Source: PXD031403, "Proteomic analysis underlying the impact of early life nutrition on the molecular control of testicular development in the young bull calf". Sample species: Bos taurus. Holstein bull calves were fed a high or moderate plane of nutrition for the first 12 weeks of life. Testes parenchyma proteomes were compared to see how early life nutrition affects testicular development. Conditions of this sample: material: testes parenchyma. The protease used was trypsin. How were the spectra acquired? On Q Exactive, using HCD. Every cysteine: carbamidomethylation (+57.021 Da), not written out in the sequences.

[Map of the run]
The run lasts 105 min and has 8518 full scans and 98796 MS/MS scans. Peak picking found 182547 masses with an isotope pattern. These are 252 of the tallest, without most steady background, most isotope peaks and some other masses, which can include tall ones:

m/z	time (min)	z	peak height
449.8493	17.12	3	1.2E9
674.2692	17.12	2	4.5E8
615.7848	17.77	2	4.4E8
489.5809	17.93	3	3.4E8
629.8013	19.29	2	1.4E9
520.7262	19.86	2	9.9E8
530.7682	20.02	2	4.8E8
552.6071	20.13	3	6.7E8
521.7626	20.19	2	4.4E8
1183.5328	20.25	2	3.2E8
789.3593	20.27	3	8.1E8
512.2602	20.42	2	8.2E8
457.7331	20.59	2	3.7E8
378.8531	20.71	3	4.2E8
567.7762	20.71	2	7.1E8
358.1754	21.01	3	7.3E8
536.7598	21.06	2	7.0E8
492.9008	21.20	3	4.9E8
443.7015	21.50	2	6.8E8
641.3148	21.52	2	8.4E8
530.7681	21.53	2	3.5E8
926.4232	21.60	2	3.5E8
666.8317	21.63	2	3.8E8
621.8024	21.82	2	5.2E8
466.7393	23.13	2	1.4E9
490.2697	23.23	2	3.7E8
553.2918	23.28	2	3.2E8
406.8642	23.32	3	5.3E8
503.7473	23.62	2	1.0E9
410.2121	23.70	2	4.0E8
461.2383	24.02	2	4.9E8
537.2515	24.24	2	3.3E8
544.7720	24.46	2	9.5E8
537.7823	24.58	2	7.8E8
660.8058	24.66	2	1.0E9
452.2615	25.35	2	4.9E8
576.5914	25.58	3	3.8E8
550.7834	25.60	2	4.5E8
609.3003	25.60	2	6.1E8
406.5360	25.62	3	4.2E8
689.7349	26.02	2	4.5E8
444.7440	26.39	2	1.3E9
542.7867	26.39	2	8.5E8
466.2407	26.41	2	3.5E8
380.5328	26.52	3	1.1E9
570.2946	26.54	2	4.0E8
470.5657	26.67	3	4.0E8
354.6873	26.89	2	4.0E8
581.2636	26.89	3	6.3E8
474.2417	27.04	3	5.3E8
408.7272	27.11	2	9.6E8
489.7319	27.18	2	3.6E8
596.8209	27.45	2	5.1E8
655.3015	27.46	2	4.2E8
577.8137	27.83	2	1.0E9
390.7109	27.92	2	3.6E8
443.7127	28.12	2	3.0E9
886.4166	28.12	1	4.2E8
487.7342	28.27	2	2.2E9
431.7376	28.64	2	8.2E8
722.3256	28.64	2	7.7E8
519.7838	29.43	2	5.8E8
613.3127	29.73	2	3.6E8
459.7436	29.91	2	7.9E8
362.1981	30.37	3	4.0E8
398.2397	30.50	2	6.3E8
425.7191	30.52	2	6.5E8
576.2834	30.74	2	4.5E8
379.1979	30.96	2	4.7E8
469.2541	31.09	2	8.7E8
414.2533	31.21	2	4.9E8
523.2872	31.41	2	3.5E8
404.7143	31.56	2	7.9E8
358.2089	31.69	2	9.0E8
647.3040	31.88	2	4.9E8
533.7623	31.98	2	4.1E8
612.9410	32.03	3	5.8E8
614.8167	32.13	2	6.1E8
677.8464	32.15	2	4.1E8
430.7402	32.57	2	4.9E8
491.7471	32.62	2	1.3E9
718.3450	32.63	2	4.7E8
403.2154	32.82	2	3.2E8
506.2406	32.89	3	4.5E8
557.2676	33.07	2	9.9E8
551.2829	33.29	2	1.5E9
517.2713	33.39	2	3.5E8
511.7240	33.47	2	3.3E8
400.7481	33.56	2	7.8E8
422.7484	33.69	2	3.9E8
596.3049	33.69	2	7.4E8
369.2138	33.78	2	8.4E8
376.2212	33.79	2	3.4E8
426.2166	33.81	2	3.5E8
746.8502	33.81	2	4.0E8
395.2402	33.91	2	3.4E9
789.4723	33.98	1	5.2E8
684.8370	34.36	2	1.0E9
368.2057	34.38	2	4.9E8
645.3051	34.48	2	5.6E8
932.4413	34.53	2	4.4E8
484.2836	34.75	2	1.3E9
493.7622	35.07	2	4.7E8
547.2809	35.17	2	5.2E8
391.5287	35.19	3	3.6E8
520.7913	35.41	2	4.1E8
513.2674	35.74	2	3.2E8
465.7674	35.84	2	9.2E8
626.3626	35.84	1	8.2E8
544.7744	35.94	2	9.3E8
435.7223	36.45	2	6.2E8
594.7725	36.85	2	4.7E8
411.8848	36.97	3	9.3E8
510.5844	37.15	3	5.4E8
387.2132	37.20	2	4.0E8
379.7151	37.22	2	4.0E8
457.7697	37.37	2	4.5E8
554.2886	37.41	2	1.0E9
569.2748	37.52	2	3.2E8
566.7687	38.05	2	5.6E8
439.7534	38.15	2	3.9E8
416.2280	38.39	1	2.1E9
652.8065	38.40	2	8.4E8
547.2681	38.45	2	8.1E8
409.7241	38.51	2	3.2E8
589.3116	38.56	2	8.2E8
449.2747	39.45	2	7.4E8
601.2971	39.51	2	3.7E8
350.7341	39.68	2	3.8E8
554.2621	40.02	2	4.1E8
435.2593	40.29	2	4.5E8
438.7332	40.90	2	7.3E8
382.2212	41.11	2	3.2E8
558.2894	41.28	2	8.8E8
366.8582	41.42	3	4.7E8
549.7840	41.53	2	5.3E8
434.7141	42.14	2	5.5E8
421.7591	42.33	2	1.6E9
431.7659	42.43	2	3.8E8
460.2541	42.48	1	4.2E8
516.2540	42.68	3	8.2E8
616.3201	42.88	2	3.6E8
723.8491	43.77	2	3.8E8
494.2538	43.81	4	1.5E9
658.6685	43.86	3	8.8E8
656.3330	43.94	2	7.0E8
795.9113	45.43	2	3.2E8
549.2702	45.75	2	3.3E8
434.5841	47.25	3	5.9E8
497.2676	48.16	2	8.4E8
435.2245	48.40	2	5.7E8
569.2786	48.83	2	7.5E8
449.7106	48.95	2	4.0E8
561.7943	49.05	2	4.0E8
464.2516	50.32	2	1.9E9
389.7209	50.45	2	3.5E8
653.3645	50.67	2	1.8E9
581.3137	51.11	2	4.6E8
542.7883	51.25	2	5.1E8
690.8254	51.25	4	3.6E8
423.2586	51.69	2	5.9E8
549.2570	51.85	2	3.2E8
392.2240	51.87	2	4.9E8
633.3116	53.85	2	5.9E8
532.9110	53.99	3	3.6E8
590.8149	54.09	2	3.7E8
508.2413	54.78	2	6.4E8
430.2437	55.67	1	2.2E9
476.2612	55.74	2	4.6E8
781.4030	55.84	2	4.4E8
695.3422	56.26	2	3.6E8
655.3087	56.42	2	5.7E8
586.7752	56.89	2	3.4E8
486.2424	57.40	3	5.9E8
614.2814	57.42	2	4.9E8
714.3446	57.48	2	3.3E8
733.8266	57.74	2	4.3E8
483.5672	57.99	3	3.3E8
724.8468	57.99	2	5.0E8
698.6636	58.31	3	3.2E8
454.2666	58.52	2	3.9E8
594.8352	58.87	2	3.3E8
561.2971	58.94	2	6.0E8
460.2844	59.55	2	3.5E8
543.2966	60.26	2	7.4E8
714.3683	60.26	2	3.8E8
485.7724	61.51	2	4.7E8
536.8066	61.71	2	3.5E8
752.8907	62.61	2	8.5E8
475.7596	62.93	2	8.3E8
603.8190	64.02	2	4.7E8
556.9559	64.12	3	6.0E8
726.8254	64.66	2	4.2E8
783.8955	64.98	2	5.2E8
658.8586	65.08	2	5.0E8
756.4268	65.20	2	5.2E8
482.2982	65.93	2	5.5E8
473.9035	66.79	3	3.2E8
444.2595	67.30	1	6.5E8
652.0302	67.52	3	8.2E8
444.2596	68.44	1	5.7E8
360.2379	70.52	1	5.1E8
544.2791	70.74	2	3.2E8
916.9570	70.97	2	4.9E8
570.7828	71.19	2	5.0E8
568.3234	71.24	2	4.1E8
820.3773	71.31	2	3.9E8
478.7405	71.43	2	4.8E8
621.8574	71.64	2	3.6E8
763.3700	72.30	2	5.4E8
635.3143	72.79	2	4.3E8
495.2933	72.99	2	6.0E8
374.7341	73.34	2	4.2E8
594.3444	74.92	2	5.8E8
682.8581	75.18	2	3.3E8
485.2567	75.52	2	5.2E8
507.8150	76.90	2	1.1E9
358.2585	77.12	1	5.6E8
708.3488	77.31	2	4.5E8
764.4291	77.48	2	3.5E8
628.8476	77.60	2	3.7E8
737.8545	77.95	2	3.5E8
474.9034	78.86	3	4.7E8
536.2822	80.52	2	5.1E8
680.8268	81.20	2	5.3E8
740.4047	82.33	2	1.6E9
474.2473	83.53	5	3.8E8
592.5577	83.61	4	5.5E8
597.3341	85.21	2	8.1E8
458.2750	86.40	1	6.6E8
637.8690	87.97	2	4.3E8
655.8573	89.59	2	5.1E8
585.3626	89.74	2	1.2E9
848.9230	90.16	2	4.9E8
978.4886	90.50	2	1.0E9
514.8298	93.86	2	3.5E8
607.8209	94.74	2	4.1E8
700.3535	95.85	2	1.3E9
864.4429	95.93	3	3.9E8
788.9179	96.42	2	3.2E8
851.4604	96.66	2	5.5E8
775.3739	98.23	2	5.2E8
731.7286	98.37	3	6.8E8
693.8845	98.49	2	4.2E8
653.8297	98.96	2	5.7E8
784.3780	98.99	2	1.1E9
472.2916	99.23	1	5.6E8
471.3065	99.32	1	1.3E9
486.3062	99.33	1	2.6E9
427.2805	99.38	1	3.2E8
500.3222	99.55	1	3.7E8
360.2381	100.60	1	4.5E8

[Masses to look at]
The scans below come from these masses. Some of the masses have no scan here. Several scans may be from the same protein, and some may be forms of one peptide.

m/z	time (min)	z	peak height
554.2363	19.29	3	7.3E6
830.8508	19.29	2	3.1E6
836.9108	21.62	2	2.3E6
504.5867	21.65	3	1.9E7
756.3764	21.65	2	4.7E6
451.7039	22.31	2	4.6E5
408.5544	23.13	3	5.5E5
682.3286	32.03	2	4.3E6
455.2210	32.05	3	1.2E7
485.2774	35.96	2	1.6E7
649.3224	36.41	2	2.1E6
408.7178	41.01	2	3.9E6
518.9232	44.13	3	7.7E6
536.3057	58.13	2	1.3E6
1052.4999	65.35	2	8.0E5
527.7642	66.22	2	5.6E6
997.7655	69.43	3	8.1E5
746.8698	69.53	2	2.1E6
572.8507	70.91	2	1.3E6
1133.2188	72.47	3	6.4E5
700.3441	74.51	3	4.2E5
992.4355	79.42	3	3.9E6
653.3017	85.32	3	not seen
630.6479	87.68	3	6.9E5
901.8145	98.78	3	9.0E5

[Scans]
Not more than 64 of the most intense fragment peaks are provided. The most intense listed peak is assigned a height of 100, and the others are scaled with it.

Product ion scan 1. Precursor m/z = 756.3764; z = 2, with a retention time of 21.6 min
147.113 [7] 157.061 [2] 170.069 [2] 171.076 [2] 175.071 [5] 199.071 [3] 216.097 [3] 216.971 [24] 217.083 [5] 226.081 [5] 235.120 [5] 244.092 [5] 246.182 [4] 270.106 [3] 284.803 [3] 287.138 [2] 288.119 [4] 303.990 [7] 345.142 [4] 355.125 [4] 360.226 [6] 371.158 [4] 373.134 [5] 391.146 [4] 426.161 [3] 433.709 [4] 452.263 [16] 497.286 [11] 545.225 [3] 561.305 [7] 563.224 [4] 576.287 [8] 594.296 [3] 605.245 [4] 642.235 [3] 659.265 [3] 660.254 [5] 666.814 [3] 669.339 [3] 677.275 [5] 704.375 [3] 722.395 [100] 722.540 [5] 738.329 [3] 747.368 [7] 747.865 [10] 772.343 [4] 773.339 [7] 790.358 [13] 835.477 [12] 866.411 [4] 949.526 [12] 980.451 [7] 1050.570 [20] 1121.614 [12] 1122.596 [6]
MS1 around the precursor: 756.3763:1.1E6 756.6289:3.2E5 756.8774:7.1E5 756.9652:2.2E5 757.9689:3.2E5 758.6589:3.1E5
Fragment ions:
147.11 y1
246.18 y2
360.23 y3
497.29 y4
722.40 y6
835.48 y7
949.53 y8
1050.57 y9
1121.61 y10
561.31 y10^2+
669.34 y12^2+
175.07 b2
391.15 b4
563.22 b6
677.28 b7
790.36 b8
157.06 b2-H2O
244.09 b3-H2O
373.13 b4-H2O
545.23 b6-H2O
659.27 b7-H2O
660.25 b7-NH3
772.34 b8-H2O
773.34 b8-NH3
747.37 precursor-H2O^2+
747.87 precursor-NH3^2+
199.07 SE-H2O internal
216.10 TN internal
217.08 SE internal
270.11 SEA-H2O internal
287.14 ATN internal
288.12 SEA internal
576.29 PQHNV internal
Proposed sequence: SSSEATNIPQHNVK
Assignment confidence: very strong, 99%
Lower-ranked matches: n/a

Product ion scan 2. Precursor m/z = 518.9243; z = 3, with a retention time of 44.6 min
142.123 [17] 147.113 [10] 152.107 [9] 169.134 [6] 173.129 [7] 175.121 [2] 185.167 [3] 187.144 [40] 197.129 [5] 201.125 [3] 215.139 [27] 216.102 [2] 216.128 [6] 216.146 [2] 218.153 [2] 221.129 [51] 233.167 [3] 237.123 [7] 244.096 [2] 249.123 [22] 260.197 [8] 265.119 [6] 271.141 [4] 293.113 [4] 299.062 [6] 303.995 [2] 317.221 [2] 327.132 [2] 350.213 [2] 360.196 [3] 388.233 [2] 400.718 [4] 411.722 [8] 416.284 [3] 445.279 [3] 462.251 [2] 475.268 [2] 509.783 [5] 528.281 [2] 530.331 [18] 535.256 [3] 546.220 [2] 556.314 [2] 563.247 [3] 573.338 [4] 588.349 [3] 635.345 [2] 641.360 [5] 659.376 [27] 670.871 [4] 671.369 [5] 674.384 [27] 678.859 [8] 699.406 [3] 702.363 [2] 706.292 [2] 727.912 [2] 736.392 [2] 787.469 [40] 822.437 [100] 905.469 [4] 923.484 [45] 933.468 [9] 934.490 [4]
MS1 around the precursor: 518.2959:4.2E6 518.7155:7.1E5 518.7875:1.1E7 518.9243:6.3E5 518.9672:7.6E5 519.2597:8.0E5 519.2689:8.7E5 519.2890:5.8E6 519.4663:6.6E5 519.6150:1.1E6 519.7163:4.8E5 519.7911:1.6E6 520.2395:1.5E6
Fragment ions:
147.11 y1
635.35 y5
736.39 y6
706.29 b7
Proposed sequence: HGGPNQDLTVLEM(+15.99)K
Assignment confidence: weak, 60%
Lower-ranked matches: another sequence or form (weak, 40%)
Apparently also in the isolation window: TFITQQGIK, charge 2, m/z 518.30; its peaks: b2 249.12, y2 260.20, y3 317.22, y4 445.28, y5 573.34, y6 674.38, y7 787.47

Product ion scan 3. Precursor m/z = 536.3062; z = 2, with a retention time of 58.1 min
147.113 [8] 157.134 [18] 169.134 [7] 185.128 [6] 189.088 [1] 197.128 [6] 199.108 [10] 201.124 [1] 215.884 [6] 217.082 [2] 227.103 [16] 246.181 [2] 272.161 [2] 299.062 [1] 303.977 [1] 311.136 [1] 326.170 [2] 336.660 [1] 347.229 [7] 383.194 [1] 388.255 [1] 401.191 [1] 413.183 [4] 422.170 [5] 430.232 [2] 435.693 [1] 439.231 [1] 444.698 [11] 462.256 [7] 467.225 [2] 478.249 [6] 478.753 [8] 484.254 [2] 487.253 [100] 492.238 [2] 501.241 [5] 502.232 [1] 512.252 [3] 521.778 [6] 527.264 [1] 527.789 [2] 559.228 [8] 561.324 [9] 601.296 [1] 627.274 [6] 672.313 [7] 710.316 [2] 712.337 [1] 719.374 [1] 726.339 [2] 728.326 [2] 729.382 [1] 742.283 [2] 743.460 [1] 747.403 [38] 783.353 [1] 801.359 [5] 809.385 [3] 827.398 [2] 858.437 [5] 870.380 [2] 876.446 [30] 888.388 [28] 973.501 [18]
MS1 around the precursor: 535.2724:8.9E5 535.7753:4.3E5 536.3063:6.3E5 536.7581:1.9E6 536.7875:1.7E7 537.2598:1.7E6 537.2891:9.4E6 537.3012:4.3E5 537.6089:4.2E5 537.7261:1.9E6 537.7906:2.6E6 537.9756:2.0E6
Fragment ions:
147.11 y1
388.26 y4
743.46 y7
311.14 b3-H2O
527.79 precursor-NH3^2+
Proposed sequence: EAQELIGALK
Assignment confidence: moderate, 65%
Lower-ranked matches: another sequence or form (very weak, 35%)
Apparently also in the isolation window: VPEWVDTVK, charge 2, m/z 536.79; its peaks: b2 197.13, y2 246.18, b3 326.17, y3 347.23, y4 462.26, b4 512.25, y5 561.32, y6 747.40, b7 827.40, y7 876.45, y8 973.50

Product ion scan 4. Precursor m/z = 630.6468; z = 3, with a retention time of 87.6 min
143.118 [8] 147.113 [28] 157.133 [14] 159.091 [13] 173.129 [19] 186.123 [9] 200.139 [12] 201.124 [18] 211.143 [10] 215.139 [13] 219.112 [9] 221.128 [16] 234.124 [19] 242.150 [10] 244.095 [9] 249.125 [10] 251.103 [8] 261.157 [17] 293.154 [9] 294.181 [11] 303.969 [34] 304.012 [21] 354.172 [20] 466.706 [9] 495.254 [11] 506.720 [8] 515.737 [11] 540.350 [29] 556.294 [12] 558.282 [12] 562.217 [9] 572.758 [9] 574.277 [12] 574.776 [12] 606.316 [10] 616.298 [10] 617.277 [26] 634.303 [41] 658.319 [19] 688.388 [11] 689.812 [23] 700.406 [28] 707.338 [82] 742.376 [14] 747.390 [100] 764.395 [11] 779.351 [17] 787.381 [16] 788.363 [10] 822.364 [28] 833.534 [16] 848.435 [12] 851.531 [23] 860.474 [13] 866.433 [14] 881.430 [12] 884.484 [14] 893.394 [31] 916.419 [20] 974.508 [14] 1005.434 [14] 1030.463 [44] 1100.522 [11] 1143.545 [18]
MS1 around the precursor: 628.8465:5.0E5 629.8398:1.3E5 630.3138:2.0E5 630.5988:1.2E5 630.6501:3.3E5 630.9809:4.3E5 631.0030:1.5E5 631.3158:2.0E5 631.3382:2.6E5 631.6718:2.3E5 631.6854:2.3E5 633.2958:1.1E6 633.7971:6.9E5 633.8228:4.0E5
Fragment ions:
147.11 y1
634.30 y5
747.39 y6
860.47 y7
974.51 y8
881.43 y14^2+
787.38 b7
916.42 b8
1030.46 b9
515.74 b9^2+
1143.55 b10
616.30 y5-H2O
617.28 y5-NH3
Proposed sequence: AGMERELENIIQETEK
Assignment confidence: strong, 90%
Lower-ranked matches: n/a
Apparently also in the isolation window: KQGLLPLTFADPADYNK, charge 3, m/z 631.00; its peaks: y2 261.16, b5 540.35, y6 707.34, y7 822.36, b8 851.53, y8 893.39

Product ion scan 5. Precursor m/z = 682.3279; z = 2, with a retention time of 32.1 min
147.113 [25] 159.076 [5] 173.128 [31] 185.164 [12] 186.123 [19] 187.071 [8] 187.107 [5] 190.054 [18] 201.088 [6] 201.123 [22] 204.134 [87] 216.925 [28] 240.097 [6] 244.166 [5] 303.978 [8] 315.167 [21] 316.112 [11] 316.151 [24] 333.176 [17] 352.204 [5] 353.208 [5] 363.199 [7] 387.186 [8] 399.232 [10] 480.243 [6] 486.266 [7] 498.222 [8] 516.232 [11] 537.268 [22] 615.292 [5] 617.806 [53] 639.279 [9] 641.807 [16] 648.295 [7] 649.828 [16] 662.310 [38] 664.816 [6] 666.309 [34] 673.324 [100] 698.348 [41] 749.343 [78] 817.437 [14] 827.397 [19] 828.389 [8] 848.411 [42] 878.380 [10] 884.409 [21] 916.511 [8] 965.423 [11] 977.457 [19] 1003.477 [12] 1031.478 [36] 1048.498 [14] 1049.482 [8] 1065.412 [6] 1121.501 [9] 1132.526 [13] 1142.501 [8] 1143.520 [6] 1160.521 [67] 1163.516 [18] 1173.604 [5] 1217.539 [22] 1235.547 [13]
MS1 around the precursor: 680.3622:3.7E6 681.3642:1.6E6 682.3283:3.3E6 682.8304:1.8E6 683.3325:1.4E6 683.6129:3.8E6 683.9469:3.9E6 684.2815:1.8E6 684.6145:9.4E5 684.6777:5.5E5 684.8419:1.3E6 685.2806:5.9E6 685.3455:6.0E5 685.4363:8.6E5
Fragment ions:
147.11 y1
204.13 y2
333.18 y3
480.24 y4
537.27 y5
666.31 y6
878.38 y8
965.42 y9
617.81 y11^2+
399.23 b3
486.27 b4
698.35 b6
827.40 b7
884.41 b8
1031.48 b9
1160.52 b10
1217.54 b11
186.12 y2-H2O
187.11 y2-NH3
315.17 y3-H2O
316.15 y3-NH3
648.30 y6-H2O
1142.50 b10-H2O
1003.48 a9
1132.53 a10
673.32 precursor-H2O^2+
159.08 EG-CO internal
187.07 EG internal
Proposed sequence: ELRSPDEGFEGK
Assignment confidence: very strong, 99%
Lower-ranked matches: n/a

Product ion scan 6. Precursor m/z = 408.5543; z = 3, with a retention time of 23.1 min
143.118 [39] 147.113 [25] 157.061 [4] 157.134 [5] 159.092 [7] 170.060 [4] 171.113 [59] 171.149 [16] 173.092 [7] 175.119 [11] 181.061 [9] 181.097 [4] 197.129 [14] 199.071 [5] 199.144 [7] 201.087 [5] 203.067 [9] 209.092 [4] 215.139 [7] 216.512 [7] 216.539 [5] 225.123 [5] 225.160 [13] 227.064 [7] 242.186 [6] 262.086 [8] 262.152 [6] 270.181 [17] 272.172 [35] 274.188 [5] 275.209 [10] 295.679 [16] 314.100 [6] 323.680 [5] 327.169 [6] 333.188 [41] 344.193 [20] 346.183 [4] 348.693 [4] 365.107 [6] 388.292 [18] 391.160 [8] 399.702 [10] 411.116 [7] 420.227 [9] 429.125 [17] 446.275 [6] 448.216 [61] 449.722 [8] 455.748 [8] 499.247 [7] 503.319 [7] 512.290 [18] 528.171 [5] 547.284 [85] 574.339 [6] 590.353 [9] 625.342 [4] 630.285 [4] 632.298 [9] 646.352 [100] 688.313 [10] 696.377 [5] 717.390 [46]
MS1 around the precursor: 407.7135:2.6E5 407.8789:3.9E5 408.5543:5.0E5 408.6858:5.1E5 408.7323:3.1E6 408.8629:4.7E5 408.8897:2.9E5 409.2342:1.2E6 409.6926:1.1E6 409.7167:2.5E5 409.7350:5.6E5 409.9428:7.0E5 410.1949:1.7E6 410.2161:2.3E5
Fragment ions:
175.12 y1
181.10 y3^2+
420.23 y8^2+
455.75 y9^2+
512.29 y10^2+
201.09 b2
173.09 a2
Proposed sequence: AELAPRPGAEGR
Assignment confidence: strong, 90%
Lower-ranked matches: n/a

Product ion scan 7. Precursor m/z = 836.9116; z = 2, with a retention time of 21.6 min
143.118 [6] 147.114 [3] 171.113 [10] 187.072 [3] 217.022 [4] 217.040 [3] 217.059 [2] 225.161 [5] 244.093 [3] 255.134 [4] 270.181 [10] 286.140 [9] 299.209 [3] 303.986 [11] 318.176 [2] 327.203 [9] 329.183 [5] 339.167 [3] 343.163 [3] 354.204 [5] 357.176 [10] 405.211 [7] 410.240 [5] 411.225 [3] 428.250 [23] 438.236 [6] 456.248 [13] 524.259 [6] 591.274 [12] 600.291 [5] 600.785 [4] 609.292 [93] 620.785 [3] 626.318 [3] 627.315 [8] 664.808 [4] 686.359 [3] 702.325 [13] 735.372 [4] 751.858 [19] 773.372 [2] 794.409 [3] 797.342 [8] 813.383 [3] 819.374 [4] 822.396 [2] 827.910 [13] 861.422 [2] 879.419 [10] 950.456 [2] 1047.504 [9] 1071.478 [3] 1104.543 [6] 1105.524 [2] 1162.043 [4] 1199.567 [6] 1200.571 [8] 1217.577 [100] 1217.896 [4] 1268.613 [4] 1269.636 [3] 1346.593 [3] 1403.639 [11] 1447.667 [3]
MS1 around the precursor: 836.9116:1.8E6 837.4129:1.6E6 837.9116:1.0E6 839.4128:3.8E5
Fragment ions: no assignments
Proposed sequence: none found

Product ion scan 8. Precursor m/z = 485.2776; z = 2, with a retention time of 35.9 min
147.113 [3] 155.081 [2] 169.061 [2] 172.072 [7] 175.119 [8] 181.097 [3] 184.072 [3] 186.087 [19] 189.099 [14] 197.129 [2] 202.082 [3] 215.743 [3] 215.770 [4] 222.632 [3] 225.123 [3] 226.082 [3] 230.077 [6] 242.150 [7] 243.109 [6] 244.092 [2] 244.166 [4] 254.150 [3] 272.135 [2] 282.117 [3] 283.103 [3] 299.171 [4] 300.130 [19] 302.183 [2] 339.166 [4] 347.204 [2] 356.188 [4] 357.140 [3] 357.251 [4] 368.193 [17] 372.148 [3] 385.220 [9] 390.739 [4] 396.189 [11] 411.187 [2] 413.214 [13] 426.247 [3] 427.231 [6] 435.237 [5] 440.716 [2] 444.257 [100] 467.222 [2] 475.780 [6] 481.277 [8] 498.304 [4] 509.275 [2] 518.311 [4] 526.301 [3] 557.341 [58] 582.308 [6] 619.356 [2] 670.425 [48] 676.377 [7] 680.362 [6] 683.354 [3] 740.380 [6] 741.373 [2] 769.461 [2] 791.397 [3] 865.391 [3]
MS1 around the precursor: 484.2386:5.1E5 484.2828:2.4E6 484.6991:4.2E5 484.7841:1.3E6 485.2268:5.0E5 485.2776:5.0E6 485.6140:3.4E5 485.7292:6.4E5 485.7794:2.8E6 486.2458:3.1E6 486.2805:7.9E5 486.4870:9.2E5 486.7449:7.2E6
Fragment ions:
175.12 y1
347.20 y3
444.26 y4
557.34 y5
670.43 y6
172.07 b3
300.13 b4
413.21 b5
526.30 b6
426.25 y4-H2O
427.23 y4-NH3
390.74 y7-H2O^2+
282.12 b4-H2O
283.10 b4-NH3
396.19 b5-NH3
509.28 b6-NH3
272.14 a4
385.22 a5
498.30 a6
186.09 GQ internal
242.15 QI internal
243.11 GGQ internal
299.17 GQI internal
Proposed sequence: GGGQIIPTAR
Assignment confidence: very strong, 99%
Lower-ranked matches: n/a
Apparently also in the isolation window: NDGTFLM(+15.99)R, charge 2, m/z 485.23; its peaks: b2 230.08, y3 435.24, y4 582.31, y5 683.35, y6 740.38

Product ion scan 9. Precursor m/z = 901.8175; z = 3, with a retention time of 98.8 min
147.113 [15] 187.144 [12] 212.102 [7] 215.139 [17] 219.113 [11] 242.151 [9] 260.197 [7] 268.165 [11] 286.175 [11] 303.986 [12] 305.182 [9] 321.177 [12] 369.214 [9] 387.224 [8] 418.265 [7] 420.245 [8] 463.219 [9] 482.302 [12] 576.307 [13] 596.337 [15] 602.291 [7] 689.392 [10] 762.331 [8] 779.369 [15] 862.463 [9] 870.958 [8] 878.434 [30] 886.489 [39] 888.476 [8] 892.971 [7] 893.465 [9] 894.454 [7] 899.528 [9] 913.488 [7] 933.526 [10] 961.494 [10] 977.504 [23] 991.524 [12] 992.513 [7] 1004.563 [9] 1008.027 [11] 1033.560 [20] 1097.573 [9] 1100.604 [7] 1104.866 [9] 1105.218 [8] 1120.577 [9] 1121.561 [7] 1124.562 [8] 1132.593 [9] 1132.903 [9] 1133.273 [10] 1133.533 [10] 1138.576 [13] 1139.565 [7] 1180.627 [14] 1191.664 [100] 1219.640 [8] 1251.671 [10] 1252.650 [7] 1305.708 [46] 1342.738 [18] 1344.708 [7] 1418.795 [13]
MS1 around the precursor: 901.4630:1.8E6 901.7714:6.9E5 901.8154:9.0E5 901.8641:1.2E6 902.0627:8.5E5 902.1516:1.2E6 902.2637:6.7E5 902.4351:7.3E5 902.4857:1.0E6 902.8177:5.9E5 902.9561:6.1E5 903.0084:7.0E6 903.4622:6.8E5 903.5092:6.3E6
Fragment ions:
147.11 y1
321.18 y3
420.25 y4
933.53 y9
1004.56 y10
1008.03 y20^2+
463.22 b4
576.31 b5
689.39 b6
899.53 b8
894.45 y18-NH3^2+
Proposed sequence: YGIEILPLPVM(+15.99)GGQSQASDVVIVSSK
Assignment confidence: strong, 90%
Lower-ranked matches: n/a

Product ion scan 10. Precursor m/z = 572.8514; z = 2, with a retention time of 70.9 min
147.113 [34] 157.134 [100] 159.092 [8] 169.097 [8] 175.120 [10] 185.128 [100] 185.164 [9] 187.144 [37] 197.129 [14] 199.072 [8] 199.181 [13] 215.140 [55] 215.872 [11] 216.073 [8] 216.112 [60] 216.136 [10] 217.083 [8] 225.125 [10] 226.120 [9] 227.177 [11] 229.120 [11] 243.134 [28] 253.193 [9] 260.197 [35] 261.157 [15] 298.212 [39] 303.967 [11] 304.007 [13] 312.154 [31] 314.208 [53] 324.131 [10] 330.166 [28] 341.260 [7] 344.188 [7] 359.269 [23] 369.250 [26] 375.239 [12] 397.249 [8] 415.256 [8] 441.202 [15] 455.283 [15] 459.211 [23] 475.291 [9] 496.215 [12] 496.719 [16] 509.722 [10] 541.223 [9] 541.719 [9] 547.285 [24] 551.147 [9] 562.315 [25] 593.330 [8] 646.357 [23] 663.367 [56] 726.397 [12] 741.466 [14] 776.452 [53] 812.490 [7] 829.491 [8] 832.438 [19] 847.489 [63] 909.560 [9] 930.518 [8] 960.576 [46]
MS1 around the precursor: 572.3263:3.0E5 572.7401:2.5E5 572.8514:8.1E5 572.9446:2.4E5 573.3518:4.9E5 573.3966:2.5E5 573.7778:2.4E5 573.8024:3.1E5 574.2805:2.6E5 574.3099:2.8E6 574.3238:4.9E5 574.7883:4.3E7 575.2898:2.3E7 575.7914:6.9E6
Fragment ions:
147.11 y1
261.16 y2
475.29 y4
562.32 y5
663.37 y6
776.45 y7
847.49 y8
960.58 y9
185.13 b2
298.21 b3
369.25 b4
157.13 a2
187.14 LT-CO internal
197.13 LT-H2O internal
199.18 IL-CO internal
215.14 LT internal
227.18 IL internal
Proposed sequence: AILALTSTLNK
Assignment confidence: very strong, 99%
Lower-ranked matches: n/a

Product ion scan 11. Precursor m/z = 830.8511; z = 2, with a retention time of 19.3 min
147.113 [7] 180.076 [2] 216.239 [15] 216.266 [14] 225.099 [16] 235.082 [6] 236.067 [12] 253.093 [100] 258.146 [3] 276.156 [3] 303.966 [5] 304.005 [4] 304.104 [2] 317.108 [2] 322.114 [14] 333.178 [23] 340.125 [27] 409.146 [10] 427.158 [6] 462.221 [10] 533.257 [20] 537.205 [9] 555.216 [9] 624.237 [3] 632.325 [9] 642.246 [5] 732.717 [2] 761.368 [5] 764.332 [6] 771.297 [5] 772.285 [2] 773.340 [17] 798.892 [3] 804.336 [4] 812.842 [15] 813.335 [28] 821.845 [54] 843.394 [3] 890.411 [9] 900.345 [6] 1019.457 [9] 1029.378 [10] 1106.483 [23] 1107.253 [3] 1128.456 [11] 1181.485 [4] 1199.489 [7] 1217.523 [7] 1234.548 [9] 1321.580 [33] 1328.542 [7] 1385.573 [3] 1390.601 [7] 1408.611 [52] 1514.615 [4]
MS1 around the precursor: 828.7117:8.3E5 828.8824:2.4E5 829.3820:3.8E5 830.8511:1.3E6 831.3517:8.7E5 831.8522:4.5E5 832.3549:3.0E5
Fragment ions:
147.11 y1
276.16 y2
333.18 y3
462.22 y4
533.26 y5
632.33 y6
761.37 y7
890.41 y8
1019.46 y9
1106.48 y10
1234.55 y11
1321.58 y12
1408.61 y13
773.34 y14^2+
253.09 b2
340.13 b3
427.16 b4
555.22 b5
642.25 b6
771.30 b7
900.35 b8
1029.38 b9
1128.46 b10
1199.49 b11
258.15 y2-H2O
1217.52 y11-NH3
1390.60 y13-H2O
764.33 y14-H2O^2+
235.08 b2-H2O
322.11 b3-H2O
409.15 b4-H2O
537.21 b5-H2O
624.24 b6-H2O
1181.49 b11-H2O
225.10 a2
821.85 precursor-H2O^2+
Proposed sequence: DHSSQSEEEVAEGEK
Assignment confidence: very strong, 99%
Lower-ranked matches: n/a

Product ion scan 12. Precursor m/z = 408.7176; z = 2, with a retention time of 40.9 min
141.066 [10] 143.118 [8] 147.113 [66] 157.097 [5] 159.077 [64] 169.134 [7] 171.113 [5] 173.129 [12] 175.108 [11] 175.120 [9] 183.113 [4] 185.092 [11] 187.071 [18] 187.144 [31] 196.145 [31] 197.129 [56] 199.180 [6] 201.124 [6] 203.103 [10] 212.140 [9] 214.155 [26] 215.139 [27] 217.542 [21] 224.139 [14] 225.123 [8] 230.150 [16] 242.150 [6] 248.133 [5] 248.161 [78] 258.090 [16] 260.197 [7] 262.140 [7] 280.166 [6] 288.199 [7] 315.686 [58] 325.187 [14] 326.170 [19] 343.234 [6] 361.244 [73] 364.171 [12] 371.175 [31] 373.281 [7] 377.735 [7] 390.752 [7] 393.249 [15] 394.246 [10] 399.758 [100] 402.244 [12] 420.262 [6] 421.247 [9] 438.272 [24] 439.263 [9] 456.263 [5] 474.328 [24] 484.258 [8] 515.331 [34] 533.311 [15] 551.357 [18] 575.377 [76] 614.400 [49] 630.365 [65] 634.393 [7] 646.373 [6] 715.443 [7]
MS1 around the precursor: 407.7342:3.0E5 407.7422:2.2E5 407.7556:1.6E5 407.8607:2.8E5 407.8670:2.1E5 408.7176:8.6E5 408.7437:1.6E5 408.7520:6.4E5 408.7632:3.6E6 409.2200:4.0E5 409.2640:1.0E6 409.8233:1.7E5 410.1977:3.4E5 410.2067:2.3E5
Fragment ions:
147.11 y1
260.20 y2
373.28 y3
533.31 y4
630.37 y5
315.69 y5^2+
187.07 b2
159.08 a2
371.18 PCL internal
484.26 PCLL internal
Proposed sequence: DAPCLLK
Assignment confidence: very strong, 98%
Lower-ranked matches: n/a

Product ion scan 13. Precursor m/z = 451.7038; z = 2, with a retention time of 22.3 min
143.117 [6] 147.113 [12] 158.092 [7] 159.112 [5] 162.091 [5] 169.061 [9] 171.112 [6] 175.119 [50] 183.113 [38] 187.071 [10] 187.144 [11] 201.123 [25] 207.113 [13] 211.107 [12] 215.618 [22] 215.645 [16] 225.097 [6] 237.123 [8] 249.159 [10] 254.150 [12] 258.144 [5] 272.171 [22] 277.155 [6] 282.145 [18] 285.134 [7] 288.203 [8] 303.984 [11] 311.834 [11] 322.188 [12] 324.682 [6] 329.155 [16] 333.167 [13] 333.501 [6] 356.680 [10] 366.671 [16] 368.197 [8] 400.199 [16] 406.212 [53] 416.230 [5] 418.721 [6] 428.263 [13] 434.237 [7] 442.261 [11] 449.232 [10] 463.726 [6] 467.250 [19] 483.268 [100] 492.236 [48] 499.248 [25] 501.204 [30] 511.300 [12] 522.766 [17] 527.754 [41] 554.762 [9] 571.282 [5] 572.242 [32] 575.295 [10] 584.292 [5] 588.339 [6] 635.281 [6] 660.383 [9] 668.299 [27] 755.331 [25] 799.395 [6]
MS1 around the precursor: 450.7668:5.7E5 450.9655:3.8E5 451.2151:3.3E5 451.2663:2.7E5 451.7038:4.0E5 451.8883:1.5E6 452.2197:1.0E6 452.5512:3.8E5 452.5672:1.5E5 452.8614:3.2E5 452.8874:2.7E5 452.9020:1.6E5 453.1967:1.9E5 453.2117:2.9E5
Fragment ions:
175.12 y1
668.30 y5
755.33 y6
158.09 y1-NH3
207.11 a2
Proposed sequence: FSSENYR
Assignment confidence: strong, 90%
Lower-ranked matches: n/a

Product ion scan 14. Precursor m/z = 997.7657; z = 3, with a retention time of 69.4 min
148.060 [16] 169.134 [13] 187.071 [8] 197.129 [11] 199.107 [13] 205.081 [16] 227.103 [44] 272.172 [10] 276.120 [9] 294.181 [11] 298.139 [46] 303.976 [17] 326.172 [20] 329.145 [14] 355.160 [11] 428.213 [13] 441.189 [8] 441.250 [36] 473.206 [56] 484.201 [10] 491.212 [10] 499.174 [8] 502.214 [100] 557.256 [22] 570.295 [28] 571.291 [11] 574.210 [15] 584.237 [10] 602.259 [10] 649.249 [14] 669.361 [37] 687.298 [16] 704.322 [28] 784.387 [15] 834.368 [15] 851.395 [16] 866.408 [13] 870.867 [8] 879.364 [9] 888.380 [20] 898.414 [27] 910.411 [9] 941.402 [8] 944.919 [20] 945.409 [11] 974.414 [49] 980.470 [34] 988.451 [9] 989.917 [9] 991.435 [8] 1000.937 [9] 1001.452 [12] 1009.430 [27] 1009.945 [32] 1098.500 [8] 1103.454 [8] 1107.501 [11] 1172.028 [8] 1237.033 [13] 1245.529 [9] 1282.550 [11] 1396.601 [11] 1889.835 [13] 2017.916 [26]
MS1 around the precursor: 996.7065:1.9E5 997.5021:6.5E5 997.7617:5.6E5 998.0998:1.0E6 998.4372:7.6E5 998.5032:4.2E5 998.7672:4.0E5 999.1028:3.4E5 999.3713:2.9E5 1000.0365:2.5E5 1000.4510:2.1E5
Fragment ions:
148.06 y1
205.08 y2
276.12 y3
502.21 y5
649.25 y6
974.41 y9
1103.45 y10
574.21 b7
888.38 b18^2+
944.92 b19^2+
1107.50 b22^2+
1172.03 b23^2+
1245.53 b24^2+
187.07 y2-H2O
484.20 y5-H2O
910.41 y9-CH4SO
879.36 b18-H2O^2+
1237.03 b24-NH3^2+
298.14 PEA internal
326.17 EPV internal
355.16 PEAG internal
473.21 PVEM(+15.99) internal
Proposed sequence: TGGEGGDGPDVREEFASNIEPVEM(+15.99)PEAGE
Assignment confidence: strong, 90%
Lower-ranked matches: n/a

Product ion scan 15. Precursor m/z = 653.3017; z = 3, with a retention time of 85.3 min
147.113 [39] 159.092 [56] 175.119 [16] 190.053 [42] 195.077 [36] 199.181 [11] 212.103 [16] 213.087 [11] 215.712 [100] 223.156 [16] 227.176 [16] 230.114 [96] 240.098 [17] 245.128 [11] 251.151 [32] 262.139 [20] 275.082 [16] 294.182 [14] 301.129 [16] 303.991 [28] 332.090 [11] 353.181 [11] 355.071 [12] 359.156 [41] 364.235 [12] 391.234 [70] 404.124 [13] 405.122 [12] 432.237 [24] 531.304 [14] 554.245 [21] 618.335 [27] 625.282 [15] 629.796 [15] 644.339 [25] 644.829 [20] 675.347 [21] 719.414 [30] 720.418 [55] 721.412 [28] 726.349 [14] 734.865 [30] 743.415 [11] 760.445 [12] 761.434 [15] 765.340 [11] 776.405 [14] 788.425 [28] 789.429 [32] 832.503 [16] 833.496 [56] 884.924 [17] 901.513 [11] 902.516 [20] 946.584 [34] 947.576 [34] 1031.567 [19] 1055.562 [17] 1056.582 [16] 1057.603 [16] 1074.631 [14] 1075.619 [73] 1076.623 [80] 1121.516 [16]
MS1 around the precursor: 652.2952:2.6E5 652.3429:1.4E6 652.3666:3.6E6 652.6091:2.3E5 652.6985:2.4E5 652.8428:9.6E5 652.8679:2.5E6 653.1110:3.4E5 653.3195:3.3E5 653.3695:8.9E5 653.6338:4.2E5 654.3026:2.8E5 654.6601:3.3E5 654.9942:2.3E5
Fragment ions:
175.12 y1
432.24 y3
531.30 y4
618.34 y5
776.41 y7
1121.52 y10
629.80 y11^2+
734.87 y13^2+
884.92 y15^2+
190.05 b1
726.35 y13-NH3^2+
159.09 immonium W
Proposed sequence: (+42.01)-M(+15.99)WNPLHETDSASVAWR
Assignment confidence: very strong, 99%
Lower-ranked matches: n/a
Apparently also in the isolation window: CNEIINWLDK, charge 2, m/z 652.82; its peaks: y1 147.11, y2 262.14, b2 275.08, b3 404.12, y5 675.35, y6 788.43, y7 901.51

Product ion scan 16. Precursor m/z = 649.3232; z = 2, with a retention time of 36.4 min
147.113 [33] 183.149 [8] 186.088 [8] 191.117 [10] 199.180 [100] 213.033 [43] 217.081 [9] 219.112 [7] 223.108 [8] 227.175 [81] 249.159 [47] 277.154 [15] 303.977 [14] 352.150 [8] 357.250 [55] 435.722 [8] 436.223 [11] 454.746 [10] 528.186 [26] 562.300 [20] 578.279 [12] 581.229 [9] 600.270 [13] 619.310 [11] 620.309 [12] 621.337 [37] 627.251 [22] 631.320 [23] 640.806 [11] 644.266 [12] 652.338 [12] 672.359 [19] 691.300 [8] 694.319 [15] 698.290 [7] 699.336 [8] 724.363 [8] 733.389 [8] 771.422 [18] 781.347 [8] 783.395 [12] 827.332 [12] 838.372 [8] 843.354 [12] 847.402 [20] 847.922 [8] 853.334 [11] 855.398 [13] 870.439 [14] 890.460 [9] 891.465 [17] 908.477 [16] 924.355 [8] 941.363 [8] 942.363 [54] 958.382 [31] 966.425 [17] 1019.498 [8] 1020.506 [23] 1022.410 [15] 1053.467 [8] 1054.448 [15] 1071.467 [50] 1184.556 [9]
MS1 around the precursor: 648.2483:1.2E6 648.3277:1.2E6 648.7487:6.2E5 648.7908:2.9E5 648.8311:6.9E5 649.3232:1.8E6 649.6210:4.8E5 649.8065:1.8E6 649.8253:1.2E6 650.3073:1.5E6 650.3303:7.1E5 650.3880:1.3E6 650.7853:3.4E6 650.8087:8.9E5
Fragment ions:
644.27 y6
843.35 y8
958.38 y9
1071.47 y10
1184.56 y11
227.18 b2
217.08 y2-NH3
941.36 y9-NH3
1053.47 y10-H2O
1054.45 y10-NH3
199.18 a2
640.81 precursor-NH3^2+
Proposed sequence: ILLDAQHESGQS
Assignment confidence: moderate, 80%
Lower-ranked matches: another sequence or form (very weak, 20%)

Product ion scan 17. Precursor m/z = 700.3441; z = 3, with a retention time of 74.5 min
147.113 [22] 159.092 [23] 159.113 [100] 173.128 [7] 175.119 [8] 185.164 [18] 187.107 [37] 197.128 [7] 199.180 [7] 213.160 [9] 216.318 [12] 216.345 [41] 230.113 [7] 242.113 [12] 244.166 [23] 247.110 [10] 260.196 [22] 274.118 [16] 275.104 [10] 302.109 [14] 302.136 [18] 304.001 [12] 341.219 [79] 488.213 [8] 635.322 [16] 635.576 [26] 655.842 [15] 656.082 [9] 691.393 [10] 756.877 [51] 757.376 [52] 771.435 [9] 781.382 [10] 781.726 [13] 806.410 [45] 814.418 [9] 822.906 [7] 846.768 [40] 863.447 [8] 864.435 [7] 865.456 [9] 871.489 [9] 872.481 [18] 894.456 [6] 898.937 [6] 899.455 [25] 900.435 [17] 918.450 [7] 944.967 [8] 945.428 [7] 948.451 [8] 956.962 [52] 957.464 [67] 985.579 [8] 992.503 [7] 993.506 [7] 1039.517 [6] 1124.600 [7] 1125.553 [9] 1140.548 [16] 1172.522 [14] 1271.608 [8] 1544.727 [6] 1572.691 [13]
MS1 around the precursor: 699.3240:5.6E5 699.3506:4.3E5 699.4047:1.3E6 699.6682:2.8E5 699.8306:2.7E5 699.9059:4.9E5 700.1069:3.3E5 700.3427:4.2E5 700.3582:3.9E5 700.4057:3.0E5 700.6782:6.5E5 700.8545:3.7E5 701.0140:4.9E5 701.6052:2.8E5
Fragment ions:
147.11 y1
244.17 y2
341.22 y3
1124.60 y10
655.84 y11^2+
756.88 y13^2+
806.41 y14^2+
899.46 y15^2+
956.96 y16^2+
187.11 b2
302.14 b3
488.21 b4
948.45 y16-NH3^2+
159.11 a2
274.12 WS internal
159.09 immonium W
757.38 y13^2+ isotope
957.46 y16^2+ isotope
Proposed sequence: SVDWVSDWSSRPENIPPK
Assignment confidence: very strong, 99%
Lower-ranked matches: n/a

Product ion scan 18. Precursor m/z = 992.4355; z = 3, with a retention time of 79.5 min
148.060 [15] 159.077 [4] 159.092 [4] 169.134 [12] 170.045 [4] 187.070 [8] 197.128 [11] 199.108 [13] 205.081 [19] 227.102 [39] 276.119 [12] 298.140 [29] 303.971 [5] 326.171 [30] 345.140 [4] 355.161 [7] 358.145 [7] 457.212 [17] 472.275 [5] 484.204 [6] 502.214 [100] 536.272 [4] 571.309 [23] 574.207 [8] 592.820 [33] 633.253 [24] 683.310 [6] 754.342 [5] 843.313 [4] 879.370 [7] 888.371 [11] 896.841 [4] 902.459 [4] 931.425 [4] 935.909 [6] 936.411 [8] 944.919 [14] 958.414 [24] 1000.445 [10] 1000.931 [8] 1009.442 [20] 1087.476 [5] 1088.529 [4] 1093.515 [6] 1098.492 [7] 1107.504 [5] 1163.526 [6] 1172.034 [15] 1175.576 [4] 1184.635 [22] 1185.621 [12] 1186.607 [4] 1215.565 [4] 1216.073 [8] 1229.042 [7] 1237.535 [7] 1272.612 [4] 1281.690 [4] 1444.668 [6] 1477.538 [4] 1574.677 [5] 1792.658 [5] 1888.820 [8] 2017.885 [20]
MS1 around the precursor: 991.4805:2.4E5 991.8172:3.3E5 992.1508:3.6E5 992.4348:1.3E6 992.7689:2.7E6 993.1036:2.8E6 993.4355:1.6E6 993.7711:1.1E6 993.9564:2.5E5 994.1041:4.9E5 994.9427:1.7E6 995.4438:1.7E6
Against scan 14, the neutral mass is about 15.99 Da lighter. The peaks in common include scan 14's b18^2+, b19^2+, b22^2+, b23^2+, y1, y2, y3 and y5. Shifted by that mass, divided by the ion's charge: scan 14's b24^2+ to 1237.54, y6 to 633.25, y9 to 958.41, y10 to 1087.48.
Fragment ions:
148.06 y1
205.08 y2
276.12 y3
502.21 y5
633.25 y6
958.41 y9
1087.48 y10
159.08 b2
345.14 b4
574.21 b7
843.31 b10
1098.49 b12
1574.68 b16
888.37 b18^2+
1888.82 b19
944.92 b19^2+
2017.89 b20
1009.44 b20^2+
1107.50 b22^2+
1172.03 b23^2+
1237.54 b24^2+
187.07 y2-H2O
484.20 y5-H2O
879.37 b18-H2O^2+
935.91 b19-H2O^2+
936.41 b19-NH3^2+
1000.45 b20-H2O^2+
1000.93 b20-NH3^2+
1163.53 b23-NH3^2+
1229.04 b24-NH3^2+
169.13 PV-CO internal
197.13 PV internal
199.11 EP-CO internal
227.10 EP internal
298.14 PEA internal
326.17 EPV internal
355.16 PEAG internal
358.15 EMP internal
457.21 PVEM internal
683.31 PVEMPE internal
Proposed sequence: TGGEGGDGPDVREEFASNIEPVEMPEAGE
Assignment confidence: very strong, 99%
Lower-ranked matches: n/a

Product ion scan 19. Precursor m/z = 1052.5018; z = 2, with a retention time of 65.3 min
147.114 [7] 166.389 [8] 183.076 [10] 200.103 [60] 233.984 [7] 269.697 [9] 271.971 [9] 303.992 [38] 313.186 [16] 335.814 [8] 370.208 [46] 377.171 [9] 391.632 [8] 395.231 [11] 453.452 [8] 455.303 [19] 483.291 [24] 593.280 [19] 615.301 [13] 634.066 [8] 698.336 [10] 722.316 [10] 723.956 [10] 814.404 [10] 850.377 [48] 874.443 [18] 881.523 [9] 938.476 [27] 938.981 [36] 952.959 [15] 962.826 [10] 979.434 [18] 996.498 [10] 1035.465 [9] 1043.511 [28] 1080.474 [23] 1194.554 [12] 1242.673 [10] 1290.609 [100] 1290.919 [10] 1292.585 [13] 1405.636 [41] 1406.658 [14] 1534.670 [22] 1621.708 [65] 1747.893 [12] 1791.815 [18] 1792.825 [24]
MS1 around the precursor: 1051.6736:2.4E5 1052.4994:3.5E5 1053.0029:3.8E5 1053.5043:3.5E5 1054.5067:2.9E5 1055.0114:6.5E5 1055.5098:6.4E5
Fragment ions:
147.11 y1
593.28 y5
722.32 y6
850.38 y8
979.43 y9
1080.47 y10
1290.61 y12
1405.64 y13
1534.67 y14
1621.71 y15
1791.82 y17
952.96 y18^2+
200.10 b2
313.19 b3
370.21 b4
483.29 b5
814.40 b8
183.08 b2-NH3
1043.51 precursor-H2O^2+
1792.83 y17 isotope
Proposed sequence: AQLGISEDPLTEGAETSEEK
Assignment confidence: very strong, 99%
Lower-ranked matches: n/a

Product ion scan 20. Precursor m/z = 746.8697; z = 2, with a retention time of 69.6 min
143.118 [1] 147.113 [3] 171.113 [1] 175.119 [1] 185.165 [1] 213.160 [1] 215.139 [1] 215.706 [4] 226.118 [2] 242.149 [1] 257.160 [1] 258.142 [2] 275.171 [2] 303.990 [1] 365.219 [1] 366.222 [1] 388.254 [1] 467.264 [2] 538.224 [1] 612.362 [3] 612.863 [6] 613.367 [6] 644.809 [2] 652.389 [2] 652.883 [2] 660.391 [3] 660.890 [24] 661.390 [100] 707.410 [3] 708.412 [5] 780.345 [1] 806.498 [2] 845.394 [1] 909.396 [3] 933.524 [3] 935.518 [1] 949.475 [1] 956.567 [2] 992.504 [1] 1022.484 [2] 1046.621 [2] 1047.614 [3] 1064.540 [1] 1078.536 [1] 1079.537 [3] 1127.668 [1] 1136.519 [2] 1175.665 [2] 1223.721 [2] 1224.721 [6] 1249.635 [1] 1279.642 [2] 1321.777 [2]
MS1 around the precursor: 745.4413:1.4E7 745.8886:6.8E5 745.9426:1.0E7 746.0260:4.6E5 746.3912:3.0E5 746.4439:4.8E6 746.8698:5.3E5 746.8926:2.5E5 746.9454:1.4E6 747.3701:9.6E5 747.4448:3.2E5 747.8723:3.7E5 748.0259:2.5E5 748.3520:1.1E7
Fragment ions:
175.12 y1
538.22 y4
780.35 y6
909.40 y7
1022.48 y8
1136.52 y9
845.39 y7-CH4SO
226.12 b3-H2O
Proposed sequence: VGSLNLEELSEM(+15.99)R
Assignment confidence: strong, 90%
Lower-ranked matches: n/a

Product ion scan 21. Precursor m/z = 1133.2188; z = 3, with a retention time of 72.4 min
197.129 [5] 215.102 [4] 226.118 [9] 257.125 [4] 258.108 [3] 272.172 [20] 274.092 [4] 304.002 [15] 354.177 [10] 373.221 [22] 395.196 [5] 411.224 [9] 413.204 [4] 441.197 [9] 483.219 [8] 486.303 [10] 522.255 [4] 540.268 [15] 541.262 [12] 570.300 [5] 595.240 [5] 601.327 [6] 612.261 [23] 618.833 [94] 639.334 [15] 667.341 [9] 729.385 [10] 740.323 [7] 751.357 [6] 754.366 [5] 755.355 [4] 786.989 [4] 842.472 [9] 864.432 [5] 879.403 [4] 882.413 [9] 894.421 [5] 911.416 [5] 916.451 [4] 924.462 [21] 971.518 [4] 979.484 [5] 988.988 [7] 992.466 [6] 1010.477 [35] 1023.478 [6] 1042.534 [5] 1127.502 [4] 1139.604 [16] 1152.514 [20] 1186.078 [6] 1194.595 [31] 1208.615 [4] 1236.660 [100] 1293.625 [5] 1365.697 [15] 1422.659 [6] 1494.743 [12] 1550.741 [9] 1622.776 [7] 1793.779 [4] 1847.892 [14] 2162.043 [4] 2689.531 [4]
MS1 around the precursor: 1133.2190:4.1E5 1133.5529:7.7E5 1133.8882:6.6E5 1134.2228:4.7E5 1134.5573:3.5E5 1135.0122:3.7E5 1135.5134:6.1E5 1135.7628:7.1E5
Fragment ions:
272.17 y2
373.22 y3
486.30 y4
601.33 y5
729.39 y6
842.47 y7
971.52 y8
1042.53 y9
1139.60 y10
570.30 y10^2+
1236.66 y11
618.83 y11^2+
1365.70 y12
1494.74 y13
1622.78 y14
1847.89 y16
924.46 y16^2+
1194.60 y21^2+
215.10 b2
441.20 b4
540.27 b5
639.33 b6
754.37 b7
882.41 b8
1010.48 b9
1293.63 b12
1422.66 b13
1550.74 b14
979.48 y17-H2O^2+
1186.08 y21-NH3^2+
522.26 b5-H2O
992.47 b9-H2O
413.20 a4
197.13 PV internal
226.12 QP internal
257.13 QQ internal
258.11 EQ internal
354.18 QQP internal
411.22 PVVD internal
483.22 EQPQ internal
541.26 PSVEQ internal
612.26 PQQEE internal
667.34 PVVDQQ internal
Proposed sequence: VDEPVVDQQPSVEQPQQEEPPAEIQDITPR
Assignment confidence: very strong, 99%
Lower-ranked matches: n/a

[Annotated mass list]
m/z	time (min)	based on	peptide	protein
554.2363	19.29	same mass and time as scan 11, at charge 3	DHSSQSEEEVAEGEK	BNIP3L
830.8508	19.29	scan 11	DHSSQSEEEVAEGEK	BNIP3L
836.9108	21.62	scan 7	unassigned	-
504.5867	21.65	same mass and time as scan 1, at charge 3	SSSEATNIPQHNVK	FOLH1
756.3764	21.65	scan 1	SSSEATNIPQHNVK	FOLH1
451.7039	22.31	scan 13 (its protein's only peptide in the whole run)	FSSENYR	ALKBH5 (rests on one peptide)
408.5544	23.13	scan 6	AELAPRPGAEGR	EIF2B4
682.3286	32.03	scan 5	ELRSPDEGFEGK	FOLH1
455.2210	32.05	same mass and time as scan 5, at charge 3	ELRSPDEGFEGK	FOLH1
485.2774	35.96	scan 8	GGGQIIPTAR	EEF2 (or a close relative)
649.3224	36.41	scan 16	ILLDAQHESGQS (uncertain)	BNIP3L, if the peptide is right
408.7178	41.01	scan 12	DAPCLLK	OS9
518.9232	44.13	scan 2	HGGPNQDLTVLEM(+15.99)K (uncertain)	OS9, if the peptide is right
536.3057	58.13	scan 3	EAQELIGALK (uncertain)	SPECC1L, if the peptide is right
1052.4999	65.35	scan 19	AQLGISEDPLTEGAETSEEK	SPECC1L
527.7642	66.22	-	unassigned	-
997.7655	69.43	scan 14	TGGEGGDGPDVREEFASNIEPVEM(+15.99)PEAGE	GAGE domain-containing protein (A0AAA9SJU1)
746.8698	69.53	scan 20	VGSLNLEELSEM(+15.99)R	OS9
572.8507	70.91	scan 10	AILALTSTLNK	OS9
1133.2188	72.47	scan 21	VDEPVVDQQPSVEQPQQEEPPAEIQDITPR	GAGE domain-containing protein (A0AAA9SJU1)
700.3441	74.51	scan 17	SVDWVSDWSSRPENIPPK	BNIP3L
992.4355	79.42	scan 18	TGGEGGDGPDVREEFASNIEPVEMPEAGE	GAGE domain-containing protein (A0AAA9SJU1)
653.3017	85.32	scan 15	(+42.01)-M(+15.99)WNPLHETDSASVAWR	FOLH1
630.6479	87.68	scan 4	AGMERELENIIQETEK	OS9
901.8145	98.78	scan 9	YGIEILPLPVM(+15.99)GGQSQASDVVIVSSK	OS9

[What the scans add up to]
- Scans 1, 5 and 15: 3 peptides of glutamate carboxypeptidase II (FOLH1, F1MUP1). These scans cover residues 1-16, 45-58 and 484-495 of its 754 residues.
- Scans 4, 9, 10, 12 and 20: 5 peptides of Protein OS-9 (OS9, Q3MHX6). These scans cover residues 28-66, 107-113, 458-473 and 489-499 of its 667 residues. Scan 2 may belong here too.
- Scans 11 and 17: 2 peptides of BCL2/adenovirus E1B 19 kDa protein-interacting protein 3-like (BNIP3L, Q3T013). These scans cover residues 115-129 and 137-154 of its 219 residues. Scan 16 may belong here too.
- Scans 14, 18 and 21: 2 peptides of GAGE domain-containing protein (A0AAA9SJU1). These scans cover residues 19-48 and 75-103 of its 108 residues.